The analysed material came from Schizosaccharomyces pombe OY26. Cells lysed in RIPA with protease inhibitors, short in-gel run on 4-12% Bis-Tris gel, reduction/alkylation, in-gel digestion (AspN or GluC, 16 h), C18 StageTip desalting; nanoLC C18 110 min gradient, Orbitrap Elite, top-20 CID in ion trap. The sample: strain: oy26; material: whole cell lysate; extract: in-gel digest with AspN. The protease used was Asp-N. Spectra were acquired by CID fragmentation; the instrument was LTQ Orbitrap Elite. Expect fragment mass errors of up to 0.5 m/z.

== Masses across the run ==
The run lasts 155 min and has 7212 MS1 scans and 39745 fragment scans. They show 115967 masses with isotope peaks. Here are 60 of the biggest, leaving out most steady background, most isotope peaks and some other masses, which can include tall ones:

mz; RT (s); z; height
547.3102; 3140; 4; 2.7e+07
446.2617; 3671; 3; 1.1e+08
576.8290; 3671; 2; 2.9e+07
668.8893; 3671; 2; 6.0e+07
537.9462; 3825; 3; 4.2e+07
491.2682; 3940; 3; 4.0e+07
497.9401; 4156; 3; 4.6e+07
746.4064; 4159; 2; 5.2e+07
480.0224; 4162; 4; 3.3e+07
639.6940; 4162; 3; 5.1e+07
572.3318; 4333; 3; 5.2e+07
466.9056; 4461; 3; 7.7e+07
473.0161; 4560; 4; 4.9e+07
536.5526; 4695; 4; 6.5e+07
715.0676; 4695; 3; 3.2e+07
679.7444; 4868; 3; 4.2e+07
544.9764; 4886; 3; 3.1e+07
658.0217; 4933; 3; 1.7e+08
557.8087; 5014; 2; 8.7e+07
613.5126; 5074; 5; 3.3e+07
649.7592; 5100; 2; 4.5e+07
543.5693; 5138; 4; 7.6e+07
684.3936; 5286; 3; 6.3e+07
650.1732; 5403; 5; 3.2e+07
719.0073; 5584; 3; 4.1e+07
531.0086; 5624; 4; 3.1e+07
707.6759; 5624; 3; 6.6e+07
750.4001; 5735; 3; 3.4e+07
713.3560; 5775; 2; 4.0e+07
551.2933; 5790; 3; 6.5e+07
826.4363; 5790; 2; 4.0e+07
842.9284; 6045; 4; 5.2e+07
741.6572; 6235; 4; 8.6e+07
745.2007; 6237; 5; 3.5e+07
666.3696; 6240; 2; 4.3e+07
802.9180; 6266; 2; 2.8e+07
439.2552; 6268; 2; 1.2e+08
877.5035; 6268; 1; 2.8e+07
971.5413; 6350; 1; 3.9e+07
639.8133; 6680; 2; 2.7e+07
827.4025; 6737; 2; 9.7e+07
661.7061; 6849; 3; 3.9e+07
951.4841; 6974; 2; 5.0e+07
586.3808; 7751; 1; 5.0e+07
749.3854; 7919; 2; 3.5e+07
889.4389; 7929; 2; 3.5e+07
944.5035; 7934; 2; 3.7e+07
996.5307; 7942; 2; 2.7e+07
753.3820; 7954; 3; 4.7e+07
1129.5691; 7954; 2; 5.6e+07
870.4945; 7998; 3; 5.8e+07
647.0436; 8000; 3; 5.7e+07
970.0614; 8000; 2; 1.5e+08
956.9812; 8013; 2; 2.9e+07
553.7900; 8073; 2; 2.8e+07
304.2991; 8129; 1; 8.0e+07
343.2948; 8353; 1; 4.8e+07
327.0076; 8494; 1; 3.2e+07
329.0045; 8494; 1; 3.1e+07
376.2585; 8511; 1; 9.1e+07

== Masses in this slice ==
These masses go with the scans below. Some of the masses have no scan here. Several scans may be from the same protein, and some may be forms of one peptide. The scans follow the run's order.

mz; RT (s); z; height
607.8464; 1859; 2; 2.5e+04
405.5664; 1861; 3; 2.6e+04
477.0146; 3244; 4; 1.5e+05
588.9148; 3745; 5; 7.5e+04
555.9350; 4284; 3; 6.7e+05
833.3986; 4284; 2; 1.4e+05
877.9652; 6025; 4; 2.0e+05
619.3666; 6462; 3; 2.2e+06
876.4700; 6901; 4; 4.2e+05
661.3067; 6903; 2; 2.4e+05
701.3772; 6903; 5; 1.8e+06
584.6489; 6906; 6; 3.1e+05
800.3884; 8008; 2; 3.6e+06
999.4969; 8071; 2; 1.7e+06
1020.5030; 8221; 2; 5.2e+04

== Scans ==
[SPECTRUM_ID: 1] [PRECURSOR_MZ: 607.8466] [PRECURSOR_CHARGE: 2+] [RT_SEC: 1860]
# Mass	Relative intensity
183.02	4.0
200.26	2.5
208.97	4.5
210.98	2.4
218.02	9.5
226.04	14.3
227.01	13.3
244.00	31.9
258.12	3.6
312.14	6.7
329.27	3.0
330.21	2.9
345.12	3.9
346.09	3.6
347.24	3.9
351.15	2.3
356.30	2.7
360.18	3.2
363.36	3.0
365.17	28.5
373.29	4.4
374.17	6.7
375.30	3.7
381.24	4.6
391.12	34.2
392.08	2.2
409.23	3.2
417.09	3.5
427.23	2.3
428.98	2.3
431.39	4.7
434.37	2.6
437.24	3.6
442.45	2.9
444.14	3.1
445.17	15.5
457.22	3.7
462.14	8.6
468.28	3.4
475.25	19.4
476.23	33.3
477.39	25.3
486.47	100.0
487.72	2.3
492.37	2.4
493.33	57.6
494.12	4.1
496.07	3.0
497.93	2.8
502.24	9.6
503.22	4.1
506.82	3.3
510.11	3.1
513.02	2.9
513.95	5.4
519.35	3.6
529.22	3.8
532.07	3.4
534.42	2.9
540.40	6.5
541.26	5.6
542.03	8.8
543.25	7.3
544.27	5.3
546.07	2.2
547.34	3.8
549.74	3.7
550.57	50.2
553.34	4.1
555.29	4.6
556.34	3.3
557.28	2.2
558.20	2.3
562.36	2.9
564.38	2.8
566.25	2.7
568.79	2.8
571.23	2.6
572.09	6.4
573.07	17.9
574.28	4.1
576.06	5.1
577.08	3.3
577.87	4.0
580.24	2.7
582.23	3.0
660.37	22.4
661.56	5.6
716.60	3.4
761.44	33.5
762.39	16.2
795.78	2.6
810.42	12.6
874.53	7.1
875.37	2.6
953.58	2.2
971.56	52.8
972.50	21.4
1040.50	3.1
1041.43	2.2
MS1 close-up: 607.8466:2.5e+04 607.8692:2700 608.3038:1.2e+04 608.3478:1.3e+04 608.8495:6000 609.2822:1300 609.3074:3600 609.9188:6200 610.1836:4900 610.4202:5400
Top candidate: DKPLTSAAAGKR
Probability correct: 99%
Protein: RNA polymerase-associated protein C651.09c (SPBC651.09c, O94667)
Matched peaks: b2-H2O+ at 226.04, b2+ at 244.00, y3+ at 360.18, y4+ at 431.39, b4-NH3+ at 437.24, y10++ at 486.47, y5+ at 502.24, y5+ isotope at 503.22, y11++ at 550.57, b5+ at 555.29, y7+ at 660.37, y7+ isotope at 661.56, y8+ at 761.44, y8+ isotope at 762.39, y9+ at 874.53, y9+ isotope at 875.37, y10-H2O+ at 953.58, y10+ at 971.56, y10+ isotope at 972.50, b11+ at 1040.50, b11+ isotope at 1041.43

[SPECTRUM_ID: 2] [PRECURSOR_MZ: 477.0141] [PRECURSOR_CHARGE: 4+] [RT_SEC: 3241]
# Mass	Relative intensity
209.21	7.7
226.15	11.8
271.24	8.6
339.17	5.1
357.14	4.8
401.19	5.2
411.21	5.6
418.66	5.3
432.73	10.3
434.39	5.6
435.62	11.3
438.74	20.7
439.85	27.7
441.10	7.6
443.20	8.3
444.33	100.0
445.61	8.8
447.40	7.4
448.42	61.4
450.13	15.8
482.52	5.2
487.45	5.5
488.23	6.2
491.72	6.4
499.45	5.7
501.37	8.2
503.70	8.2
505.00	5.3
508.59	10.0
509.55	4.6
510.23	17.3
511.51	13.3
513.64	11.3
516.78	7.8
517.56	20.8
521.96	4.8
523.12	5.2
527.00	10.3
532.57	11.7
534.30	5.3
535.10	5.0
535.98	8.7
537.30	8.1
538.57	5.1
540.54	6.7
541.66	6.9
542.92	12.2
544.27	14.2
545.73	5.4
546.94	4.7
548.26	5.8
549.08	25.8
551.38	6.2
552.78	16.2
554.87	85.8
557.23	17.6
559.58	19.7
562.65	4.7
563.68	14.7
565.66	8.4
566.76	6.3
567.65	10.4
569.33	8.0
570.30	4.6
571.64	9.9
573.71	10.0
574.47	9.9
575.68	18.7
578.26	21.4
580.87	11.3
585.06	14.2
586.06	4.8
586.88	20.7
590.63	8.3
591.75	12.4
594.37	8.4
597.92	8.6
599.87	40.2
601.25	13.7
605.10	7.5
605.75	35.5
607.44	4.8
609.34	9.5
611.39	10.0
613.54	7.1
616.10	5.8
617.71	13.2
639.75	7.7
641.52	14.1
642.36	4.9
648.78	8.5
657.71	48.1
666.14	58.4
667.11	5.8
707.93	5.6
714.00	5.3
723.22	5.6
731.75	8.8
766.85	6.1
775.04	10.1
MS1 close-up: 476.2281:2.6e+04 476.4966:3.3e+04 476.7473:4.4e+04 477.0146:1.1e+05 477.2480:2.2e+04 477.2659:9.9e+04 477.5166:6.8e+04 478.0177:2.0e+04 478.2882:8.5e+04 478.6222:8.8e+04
Top candidate: DKLSMPSKNFVQRKLN
Probability correct: 95%
Protein: RNA polymerase-associated protein C651.09c (SPBC651.09c, O94667)
Matched peaks: b2-H2O+ at 226.15, b4+ or b8++ at 444.33, y14+++ at 554.87, b5-H2O+ at 557.23, y11++ at 666.14, y12++ at 731.75, y13++ at 775.04

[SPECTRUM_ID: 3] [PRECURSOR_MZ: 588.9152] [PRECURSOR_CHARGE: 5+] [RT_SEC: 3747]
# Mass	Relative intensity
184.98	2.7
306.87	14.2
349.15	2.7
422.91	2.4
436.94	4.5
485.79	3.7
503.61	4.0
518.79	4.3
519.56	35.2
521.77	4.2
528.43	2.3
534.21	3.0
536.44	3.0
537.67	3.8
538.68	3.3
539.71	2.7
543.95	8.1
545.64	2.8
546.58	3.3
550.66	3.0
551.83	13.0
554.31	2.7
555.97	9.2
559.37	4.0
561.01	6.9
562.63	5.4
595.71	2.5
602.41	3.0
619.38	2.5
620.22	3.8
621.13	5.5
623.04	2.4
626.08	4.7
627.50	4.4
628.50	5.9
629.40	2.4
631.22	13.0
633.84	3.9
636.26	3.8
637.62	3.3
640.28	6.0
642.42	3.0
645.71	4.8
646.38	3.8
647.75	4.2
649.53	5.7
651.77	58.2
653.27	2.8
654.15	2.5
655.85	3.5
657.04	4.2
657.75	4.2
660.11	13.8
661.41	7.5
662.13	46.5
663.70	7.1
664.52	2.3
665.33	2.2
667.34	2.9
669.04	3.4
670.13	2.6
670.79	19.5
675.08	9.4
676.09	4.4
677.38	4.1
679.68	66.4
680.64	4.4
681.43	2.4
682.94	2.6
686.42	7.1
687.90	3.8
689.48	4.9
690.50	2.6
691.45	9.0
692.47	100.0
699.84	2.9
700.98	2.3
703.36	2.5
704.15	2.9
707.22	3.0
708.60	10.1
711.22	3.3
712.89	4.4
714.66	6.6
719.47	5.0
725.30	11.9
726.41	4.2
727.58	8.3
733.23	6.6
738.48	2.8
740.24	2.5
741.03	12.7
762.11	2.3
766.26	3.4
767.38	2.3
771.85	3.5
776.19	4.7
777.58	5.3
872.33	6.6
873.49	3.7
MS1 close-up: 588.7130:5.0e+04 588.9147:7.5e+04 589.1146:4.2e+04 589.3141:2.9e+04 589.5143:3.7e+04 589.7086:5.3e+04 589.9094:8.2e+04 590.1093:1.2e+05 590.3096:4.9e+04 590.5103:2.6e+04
Top candidate: unknown

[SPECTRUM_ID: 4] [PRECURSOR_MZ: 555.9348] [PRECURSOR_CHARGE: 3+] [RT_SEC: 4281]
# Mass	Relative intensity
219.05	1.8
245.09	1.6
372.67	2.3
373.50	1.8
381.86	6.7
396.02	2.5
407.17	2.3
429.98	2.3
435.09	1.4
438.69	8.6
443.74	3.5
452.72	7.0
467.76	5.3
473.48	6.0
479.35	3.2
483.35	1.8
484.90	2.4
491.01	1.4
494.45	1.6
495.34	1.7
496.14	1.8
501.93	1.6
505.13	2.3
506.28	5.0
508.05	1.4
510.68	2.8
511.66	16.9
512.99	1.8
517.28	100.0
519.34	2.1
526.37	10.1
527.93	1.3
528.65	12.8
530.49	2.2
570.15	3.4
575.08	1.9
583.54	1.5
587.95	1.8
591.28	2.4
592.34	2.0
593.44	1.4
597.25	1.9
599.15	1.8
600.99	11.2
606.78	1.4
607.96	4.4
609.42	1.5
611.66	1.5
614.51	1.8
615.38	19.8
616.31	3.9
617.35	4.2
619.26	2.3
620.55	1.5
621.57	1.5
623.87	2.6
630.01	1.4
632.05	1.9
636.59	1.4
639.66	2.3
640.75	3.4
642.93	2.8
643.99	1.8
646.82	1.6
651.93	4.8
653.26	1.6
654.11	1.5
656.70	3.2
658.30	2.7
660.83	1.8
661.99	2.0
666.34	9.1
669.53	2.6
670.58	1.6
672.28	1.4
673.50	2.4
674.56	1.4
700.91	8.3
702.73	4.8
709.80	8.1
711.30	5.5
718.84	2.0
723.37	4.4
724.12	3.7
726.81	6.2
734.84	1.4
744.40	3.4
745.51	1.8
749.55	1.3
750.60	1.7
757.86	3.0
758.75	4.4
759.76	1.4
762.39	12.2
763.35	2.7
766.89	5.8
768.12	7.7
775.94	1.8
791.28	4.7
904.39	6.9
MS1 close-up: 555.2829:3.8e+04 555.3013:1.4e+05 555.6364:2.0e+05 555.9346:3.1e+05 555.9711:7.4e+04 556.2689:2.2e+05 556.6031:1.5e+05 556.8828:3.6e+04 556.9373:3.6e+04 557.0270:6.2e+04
Top candidate: DEERTC[Carbamidomethyl]IFSGKPNI
Probability correct: 99%
Protein: Threonine synthase (thrc, Q42598)
Matched peaks: y7++ at 381.86, y8++ at 438.69, b7++ at 452.72, b8-H2O++ at 517.28, b8++ at 526.37, y6+ at 615.38, y6+ isotope at 616.31, y7+ at 762.39, b6+ at 791.28, b7+ at 904.39

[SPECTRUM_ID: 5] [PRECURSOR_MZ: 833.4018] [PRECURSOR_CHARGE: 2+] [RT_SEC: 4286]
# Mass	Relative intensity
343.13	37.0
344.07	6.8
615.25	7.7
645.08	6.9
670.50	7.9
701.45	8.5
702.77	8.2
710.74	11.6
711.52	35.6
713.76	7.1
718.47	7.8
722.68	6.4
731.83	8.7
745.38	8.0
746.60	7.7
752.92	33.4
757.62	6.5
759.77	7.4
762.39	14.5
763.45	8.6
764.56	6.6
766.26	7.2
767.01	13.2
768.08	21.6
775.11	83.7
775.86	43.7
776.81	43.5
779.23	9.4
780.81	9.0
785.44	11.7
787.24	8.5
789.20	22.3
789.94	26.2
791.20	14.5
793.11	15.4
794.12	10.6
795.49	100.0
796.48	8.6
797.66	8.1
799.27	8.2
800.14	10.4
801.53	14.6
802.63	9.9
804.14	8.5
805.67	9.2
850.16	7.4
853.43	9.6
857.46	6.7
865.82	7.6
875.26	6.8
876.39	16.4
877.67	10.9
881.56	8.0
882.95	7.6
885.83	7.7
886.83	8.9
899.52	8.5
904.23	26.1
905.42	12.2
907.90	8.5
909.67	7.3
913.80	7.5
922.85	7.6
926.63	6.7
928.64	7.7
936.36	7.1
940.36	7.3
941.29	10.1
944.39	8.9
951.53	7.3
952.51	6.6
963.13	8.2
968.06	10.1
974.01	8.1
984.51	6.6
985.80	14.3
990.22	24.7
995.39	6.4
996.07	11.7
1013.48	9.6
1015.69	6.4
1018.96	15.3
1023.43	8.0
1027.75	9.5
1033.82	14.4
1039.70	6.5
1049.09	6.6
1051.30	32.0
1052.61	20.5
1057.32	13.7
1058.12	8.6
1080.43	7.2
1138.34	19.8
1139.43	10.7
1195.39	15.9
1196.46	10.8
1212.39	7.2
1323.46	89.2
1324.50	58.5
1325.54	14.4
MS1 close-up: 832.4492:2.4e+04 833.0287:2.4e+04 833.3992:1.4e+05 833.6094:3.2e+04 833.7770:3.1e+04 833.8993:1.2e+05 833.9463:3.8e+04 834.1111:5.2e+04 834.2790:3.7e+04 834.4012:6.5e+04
Same neutral mass as scan 4, at another charge and at about the same time. Recurring here: scan 4's b6+, b7+, y6+ and y7+.
Top candidate: DEERTC[Carbamidomethyl]IFSGKPNI
Probability correct: 99%
Protein: Threonine synthase (thrc, Q42598)
Matched peaks: y3+ at 343.13, y6+ at 615.25, y12++ at 711.52, y7+ at 762.39, y7+ isotope at 763.45, b6+ at 791.20, y8-H2O+ at 857.46, b7+ at 904.23, b7+ isotope at 905.42, b8+ at 1051.30, b9+ at 1138.34, b9+ isotope at 1139.43, b10+ at 1195.39, b10+ isotope at 1196.46, b11+ at 1323.46, b11+ isotope at 1324.50

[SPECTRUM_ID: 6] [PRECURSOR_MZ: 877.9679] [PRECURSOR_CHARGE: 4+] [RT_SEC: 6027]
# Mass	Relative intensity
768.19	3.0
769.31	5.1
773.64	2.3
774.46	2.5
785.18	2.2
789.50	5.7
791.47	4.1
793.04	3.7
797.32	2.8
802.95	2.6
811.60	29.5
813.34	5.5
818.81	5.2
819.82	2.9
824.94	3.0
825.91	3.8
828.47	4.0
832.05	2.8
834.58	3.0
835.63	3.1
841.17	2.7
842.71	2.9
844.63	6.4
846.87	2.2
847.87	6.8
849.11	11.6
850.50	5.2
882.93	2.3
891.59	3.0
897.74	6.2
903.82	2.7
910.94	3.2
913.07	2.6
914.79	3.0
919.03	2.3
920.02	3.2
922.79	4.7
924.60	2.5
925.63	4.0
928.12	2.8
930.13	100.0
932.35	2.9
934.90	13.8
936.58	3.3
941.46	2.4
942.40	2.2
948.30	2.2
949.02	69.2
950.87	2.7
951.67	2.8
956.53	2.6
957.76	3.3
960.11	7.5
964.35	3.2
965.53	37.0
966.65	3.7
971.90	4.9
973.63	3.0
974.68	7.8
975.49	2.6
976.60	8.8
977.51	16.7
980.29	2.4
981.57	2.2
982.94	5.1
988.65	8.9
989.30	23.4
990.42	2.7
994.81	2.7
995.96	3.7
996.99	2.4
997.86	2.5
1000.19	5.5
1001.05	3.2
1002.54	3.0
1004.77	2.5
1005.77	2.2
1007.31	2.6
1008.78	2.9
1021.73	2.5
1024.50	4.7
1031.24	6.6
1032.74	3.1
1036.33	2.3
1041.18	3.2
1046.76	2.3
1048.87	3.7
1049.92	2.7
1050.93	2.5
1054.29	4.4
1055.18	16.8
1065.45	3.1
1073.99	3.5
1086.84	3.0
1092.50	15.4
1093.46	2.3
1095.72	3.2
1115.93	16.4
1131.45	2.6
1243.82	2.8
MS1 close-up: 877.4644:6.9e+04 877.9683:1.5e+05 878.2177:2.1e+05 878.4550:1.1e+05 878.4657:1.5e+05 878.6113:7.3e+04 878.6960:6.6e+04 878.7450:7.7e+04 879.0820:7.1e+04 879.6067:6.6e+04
Top candidate: no reliable match

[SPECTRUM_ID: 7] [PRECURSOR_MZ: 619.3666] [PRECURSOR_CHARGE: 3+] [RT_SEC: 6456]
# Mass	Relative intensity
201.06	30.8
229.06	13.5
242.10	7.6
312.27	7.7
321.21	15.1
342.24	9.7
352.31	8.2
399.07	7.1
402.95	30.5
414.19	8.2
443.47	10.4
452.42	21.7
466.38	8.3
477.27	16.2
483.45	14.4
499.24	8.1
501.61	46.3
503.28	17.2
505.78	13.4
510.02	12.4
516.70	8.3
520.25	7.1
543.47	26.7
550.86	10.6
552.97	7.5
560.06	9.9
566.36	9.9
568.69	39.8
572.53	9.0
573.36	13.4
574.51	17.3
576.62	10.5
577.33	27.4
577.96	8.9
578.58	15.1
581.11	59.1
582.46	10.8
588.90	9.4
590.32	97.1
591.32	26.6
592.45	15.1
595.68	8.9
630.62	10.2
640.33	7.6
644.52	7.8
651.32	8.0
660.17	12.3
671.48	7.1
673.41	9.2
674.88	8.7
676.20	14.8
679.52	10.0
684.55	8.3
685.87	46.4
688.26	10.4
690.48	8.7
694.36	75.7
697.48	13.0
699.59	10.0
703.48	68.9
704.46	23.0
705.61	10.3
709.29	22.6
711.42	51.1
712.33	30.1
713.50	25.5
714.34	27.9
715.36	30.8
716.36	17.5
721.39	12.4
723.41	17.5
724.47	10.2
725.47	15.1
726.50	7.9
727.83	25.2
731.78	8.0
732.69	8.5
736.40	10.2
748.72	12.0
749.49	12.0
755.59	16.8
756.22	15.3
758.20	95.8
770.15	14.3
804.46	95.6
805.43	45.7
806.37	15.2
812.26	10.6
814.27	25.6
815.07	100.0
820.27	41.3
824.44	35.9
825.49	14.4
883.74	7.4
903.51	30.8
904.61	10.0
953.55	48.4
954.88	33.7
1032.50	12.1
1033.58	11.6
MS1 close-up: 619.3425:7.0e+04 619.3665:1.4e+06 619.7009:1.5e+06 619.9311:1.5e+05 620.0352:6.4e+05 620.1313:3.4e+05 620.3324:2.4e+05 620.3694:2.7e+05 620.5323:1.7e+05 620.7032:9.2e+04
Top candidate: DILKQIIEVTLSREKA
Probability correct: 99%
Protein: Threonine synthase (thrc, Q42598)
Matched peaks: a2+ at 201.06, b2+ at 229.06, b3+ at 342.24, y7++ at 402.95, y8++ at 452.42, b8++ at 477.27, y4+ at 503.28, y9++ at 516.70, b10++ at 577.33, y15+++ at 581.11, y5+ at 590.32, y5+ isotope at 591.32, y12++ or b6-NH3+ at 694.36, y6+ at 703.48, y6+ isotope at 704.46, b6+ at 711.42, b6+ isotope at 712.33, b13++ at 755.59, y13++ at 758.20, y7+ at 804.46, y7+ isotope at 805.43, b14++ at 820.27, b7+ at 824.44, b7+ isotope at 825.49, y8+ at 903.51, y8+ isotope at 904.61, b8+ at 953.55, y9+ at 1032.50

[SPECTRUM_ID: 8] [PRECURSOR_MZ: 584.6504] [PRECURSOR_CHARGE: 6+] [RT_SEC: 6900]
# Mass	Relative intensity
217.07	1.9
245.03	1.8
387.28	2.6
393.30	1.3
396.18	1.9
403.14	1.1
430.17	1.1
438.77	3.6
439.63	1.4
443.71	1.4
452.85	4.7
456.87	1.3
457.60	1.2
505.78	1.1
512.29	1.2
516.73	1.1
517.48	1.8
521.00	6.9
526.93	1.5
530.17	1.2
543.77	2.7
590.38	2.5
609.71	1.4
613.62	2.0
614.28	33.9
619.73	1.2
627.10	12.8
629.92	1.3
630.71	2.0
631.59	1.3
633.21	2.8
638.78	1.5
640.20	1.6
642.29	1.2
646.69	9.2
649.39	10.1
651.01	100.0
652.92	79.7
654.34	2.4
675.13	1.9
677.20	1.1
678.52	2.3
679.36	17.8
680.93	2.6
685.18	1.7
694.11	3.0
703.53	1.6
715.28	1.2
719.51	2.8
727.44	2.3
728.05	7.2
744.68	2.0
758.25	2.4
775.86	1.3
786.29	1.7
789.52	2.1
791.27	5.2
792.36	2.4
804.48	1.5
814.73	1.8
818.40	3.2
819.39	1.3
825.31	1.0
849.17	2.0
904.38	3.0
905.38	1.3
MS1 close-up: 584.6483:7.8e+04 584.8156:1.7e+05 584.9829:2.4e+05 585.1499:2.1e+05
Top candidate: DEERTC[Carbamidomethyl]IFSGKPNIDILKQIIEVTLSREKA
Probability correct: 99%
Protein: Threonine synthase (thrc, Q42598)
Matched peaks: y5+ at 590.38, b5-NH3+ at 614.28, y12++ at 694.11, b6+ at 791.27, b6+ isotope at 792.36, b7+ at 904.38, b7+ isotope at 905.38

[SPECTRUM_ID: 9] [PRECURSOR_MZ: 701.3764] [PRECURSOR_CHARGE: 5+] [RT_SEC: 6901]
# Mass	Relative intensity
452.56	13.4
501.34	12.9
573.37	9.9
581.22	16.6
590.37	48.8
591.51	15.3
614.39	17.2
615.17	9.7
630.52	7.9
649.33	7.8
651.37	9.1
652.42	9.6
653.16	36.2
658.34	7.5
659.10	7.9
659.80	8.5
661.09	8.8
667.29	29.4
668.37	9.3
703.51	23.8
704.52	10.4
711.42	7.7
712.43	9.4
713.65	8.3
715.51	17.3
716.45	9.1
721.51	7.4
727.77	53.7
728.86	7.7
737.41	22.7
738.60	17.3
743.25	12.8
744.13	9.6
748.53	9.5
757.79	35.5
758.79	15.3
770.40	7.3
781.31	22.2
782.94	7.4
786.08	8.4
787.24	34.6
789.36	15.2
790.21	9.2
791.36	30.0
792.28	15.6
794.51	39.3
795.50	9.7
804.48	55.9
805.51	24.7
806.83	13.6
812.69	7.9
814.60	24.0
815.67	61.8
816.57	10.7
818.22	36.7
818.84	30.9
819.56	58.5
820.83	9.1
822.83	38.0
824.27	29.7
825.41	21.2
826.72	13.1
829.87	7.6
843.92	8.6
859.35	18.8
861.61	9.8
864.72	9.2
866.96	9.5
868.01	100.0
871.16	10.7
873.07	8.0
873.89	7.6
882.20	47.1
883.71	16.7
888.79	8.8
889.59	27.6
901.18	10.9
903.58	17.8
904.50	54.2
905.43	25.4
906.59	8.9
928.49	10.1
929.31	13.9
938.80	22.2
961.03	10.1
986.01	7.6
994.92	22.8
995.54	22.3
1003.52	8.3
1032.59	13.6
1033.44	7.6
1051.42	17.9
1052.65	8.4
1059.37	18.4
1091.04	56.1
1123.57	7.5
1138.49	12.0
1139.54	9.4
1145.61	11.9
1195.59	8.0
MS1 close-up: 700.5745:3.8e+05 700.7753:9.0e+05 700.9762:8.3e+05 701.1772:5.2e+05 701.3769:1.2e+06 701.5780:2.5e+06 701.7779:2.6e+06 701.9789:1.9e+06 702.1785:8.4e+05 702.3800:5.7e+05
Same neutral mass as scan 8, at another charge and at about the same time. Recurring here: scan 8's b6+, b7+ and y5+.
Top candidate: DEERTC[Carbamidomethyl]IFSGKPNIDILKQIIEVTLSREKA
Probability correct: 99%
Protein: Threonine synthase (thrc, Q42598)
Matched peaks: y5-NH3+ or y10++ at 573.37, y5+ at 590.37, y5+ isotope at 591.51, y6+ at 703.51, y6+ isotope at 704.52, y19+++ at 727.77, y20+++ at 770.40, b6+ at 791.36, b6+ isotope at 792.28, y7+ at 804.48, y7+ isotope at 805.51, y22+++ at 818.22, y15++ at 871.16, b15++ at 882.20, y8+ at 903.58, b7+ at 904.50, b7+ isotope at 905.43, b16++ at 938.80, y9+ at 1032.59, b8+ at 1051.42, b18++ at 1059.37, y19++ at 1091.04, b9+ at 1138.49, b9+ isotope at 1139.54, y10+ at 1145.61, b10+ at 1195.59

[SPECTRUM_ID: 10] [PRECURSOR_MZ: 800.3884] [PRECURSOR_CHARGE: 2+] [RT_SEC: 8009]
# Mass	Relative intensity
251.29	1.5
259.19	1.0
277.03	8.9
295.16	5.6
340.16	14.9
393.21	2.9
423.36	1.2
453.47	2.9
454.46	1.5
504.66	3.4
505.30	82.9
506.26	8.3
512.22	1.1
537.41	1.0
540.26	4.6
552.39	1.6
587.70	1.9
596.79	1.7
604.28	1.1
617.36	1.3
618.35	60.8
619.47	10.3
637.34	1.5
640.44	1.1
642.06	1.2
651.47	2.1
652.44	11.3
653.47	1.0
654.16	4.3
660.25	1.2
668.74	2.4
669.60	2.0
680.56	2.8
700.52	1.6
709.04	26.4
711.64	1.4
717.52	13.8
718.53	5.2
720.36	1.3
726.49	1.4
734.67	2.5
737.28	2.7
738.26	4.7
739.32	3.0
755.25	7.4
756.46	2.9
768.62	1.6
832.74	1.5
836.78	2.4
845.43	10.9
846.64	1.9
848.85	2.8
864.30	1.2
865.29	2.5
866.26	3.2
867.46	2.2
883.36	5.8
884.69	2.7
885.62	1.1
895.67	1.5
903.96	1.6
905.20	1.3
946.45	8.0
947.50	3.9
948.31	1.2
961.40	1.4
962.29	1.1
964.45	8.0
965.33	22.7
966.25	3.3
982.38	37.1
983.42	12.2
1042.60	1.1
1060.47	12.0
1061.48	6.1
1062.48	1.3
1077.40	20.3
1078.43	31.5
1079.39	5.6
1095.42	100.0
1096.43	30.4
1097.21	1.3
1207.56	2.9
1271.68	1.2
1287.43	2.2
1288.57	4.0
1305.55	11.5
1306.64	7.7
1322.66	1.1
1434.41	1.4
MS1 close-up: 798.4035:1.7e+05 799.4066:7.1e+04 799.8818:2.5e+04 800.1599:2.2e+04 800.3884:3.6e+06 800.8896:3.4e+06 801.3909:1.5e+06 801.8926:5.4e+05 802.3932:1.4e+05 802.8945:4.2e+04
Top candidate: DYNFNTQVLPIEF
Probability correct: 99%
Protein: Threonine synthase (thrc, Q42598)
Matched peaks: y2-H2O+ at 277.03, y2+ at 295.16, b3+ at 393.21, y4+ at 505.30, y4+ isotope at 506.26, b4+ at 540.26, y5+ at 618.35, y5+ isotope at 619.47, b5+ at 654.16, y6+ at 717.52, y6+ isotope at 718.53, b6-H2O+ at 737.28, b6-NH3+ at 738.26, b6+ at 755.25, y7+ at 845.43, b7-H2O+ at 865.29, b7-NH3+ at 866.26, b7+ at 883.36, y8+ at 946.45, y8+ isotope at 947.50, b8-H2O+ at 964.45, b8-NH3+ at 965.33, b8-NH3+ isotope at 966.25, b8+ at 982.38, b8+ isotope at 983.42, y9+ at 1060.47, y9+ isotope at 1061.48, b9-H2O+ at 1077.40, b9-NH3+ at 1078.43, b9-NH3+ isotope at 1079.39, b9+ at 1095.42, b9+ isotope at 1096.43, y10+ at 1207.56, b11-NH3+ at 1288.57, b11+ at 1305.55, b11+ isotope at 1306.64

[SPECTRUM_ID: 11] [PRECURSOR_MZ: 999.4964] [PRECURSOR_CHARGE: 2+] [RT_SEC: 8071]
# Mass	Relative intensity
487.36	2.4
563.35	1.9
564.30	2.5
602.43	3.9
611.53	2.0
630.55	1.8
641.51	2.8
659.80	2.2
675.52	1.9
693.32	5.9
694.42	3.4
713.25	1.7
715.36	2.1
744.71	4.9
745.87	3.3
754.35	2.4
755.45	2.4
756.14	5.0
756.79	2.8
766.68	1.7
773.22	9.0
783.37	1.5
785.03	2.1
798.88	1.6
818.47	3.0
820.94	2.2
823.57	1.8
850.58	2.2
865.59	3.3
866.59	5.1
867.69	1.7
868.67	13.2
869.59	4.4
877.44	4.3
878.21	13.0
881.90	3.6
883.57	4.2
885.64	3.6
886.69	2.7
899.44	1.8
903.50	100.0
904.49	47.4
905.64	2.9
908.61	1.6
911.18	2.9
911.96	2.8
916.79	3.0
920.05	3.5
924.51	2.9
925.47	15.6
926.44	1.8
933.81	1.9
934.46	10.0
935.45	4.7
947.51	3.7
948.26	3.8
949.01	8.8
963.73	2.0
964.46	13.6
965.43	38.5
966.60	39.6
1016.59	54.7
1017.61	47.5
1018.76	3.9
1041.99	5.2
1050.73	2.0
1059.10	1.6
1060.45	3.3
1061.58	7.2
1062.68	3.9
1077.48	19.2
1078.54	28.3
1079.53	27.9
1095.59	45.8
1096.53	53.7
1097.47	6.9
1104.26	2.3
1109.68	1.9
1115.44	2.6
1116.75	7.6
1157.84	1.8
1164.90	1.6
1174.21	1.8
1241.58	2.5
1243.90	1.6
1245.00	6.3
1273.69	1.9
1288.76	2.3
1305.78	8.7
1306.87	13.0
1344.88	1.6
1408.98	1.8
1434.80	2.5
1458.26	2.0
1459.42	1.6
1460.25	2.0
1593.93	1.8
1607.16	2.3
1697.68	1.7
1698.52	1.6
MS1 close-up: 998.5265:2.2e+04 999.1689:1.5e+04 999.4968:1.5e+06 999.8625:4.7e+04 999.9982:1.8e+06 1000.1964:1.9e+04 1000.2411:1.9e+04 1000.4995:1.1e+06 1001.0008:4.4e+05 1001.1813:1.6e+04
Against scan 10, the neutral mass is about 398.22 Da heavier. Recurring here: that scan's b6+, b9+ and b11+. Moved by the same mass: scan 10's y2+ to 693.32 (y6+ here), y4+ to 903.50 (y8+ here), y5+ to 1016.59 (y9+ here).
Top candidate: DYNFNTQVLPIEFDGLL
Probability correct: 90%
Protein: Threonine synthase (thrc, Q42598)
Matched peaks: y5+ at 564.30, y6+ at 693.32, y6+ isotope at 694.42, b6+ at 755.45, y8+ at 903.50, y8+ isotope at 904.49, b8-H2O+ at 964.46, b8-NH3+ at 965.43, y9+ at 1016.59, b9-H2O+ at 1077.48, b9-NH3+ at 1078.54, b9+ at 1095.59, b11+ at 1305.78, b12+ at 1434.80

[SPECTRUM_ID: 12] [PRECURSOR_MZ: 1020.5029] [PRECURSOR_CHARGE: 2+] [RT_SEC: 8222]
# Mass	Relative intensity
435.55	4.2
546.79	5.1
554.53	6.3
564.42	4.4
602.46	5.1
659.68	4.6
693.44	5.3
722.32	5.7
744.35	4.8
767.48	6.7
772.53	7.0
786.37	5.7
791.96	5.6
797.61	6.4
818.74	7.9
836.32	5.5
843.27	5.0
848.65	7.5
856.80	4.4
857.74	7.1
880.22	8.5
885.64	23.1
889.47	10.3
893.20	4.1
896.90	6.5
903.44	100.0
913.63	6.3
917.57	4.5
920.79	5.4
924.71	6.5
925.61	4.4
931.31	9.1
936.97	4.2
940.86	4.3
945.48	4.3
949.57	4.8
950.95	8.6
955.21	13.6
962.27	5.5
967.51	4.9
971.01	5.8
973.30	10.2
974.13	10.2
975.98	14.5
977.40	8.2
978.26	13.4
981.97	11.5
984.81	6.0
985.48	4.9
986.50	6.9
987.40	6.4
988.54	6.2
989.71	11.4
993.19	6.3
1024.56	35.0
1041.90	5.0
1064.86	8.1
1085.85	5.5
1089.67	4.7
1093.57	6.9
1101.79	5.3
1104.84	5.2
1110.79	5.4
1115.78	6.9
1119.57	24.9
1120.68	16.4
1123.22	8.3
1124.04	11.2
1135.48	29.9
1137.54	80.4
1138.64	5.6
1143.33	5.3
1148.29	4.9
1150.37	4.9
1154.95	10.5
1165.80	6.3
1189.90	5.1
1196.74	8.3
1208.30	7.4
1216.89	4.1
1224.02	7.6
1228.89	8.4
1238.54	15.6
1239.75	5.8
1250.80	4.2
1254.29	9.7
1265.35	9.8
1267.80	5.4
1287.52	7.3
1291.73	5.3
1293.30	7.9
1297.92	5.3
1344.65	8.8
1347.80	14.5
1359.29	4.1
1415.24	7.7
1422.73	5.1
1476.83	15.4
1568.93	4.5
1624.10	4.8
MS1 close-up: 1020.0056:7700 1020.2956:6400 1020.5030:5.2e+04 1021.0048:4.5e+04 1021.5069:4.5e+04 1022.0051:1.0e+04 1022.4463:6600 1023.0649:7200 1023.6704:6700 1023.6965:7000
Relative to scan 11, this peptide measures about 42.01 Da heavier. Recurring here: scan 11's y6+ and y8+. Shifted by that mass: scan 11's b9+ to 1137.54, b11+ to 1347.80, b12+ to 1476.83.
Top candidate: [Acetyl]-DYNFNTQVLPIEFDGLL
Probability correct: 85%
Protein: Threonine synthase (thrc, Q42598)
Matched peaks: y6+ at 693.44, y8-H2O+ at 885.64, y8+ at 903.44, b8+ at 1024.56, y10+ at 1115.78, b9-H2O+ at 1119.57, b9-H2O+ isotope at 1120.68, b9+ at 1137.54, b9+ isotope at 1138.64, y12+ at 1344.65, b11+ at 1347.80, b12+ at 1476.83

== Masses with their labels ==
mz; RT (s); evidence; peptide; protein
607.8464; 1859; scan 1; DKPLTSAAAGKR; SPBC651.09c
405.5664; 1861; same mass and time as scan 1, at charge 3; DKPLTSAAAGKR; SPBC651.09c
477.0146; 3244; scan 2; DKLSMPSKNFVQRKLN; SPBC651.09c
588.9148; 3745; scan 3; unknown; -
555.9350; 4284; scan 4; DEERTC[Carbamidomethyl]IFSGKPNI; thrc
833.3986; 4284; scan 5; DEERTC[Carbamidomethyl]IFSGKPNI; thrc
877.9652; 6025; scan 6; unknown; -
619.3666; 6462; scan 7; DILKQIIEVTLSREKA; thrc
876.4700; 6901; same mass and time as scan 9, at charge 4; DEERTC[Carbamidomethyl]IFSGKPNIDILKQIIEVTLSREKA; thrc
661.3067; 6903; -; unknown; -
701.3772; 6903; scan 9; DEERTC[Carbamidomethyl]IFSGKPNIDILKQIIEVTLSREKA; thrc
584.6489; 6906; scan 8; DEERTC[Carbamidomethyl]IFSGKPNIDILKQIIEVTLSREKA; thrc
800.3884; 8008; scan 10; DYNFNTQVLPIEF; thrc
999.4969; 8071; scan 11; DYNFNTQVLPIEFDGLL; thrc
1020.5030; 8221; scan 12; [Acetyl]-DYNFNTQVLPIEFDGLL; thrc

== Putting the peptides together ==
- Scans 1 and 2: 2 peptides of RNA polymerase-associated protein C651.09c (SPBC651.09c, O94667). These scans cover residues 139-150 and 323-338 of its 560 residues.
- Scans 4, 5, 7, 8, 9, 10, 11 and 12: 5 peptides of Threonine synthase (thrc, Q42598). These scans cover residues 468-514 of its 514 residues.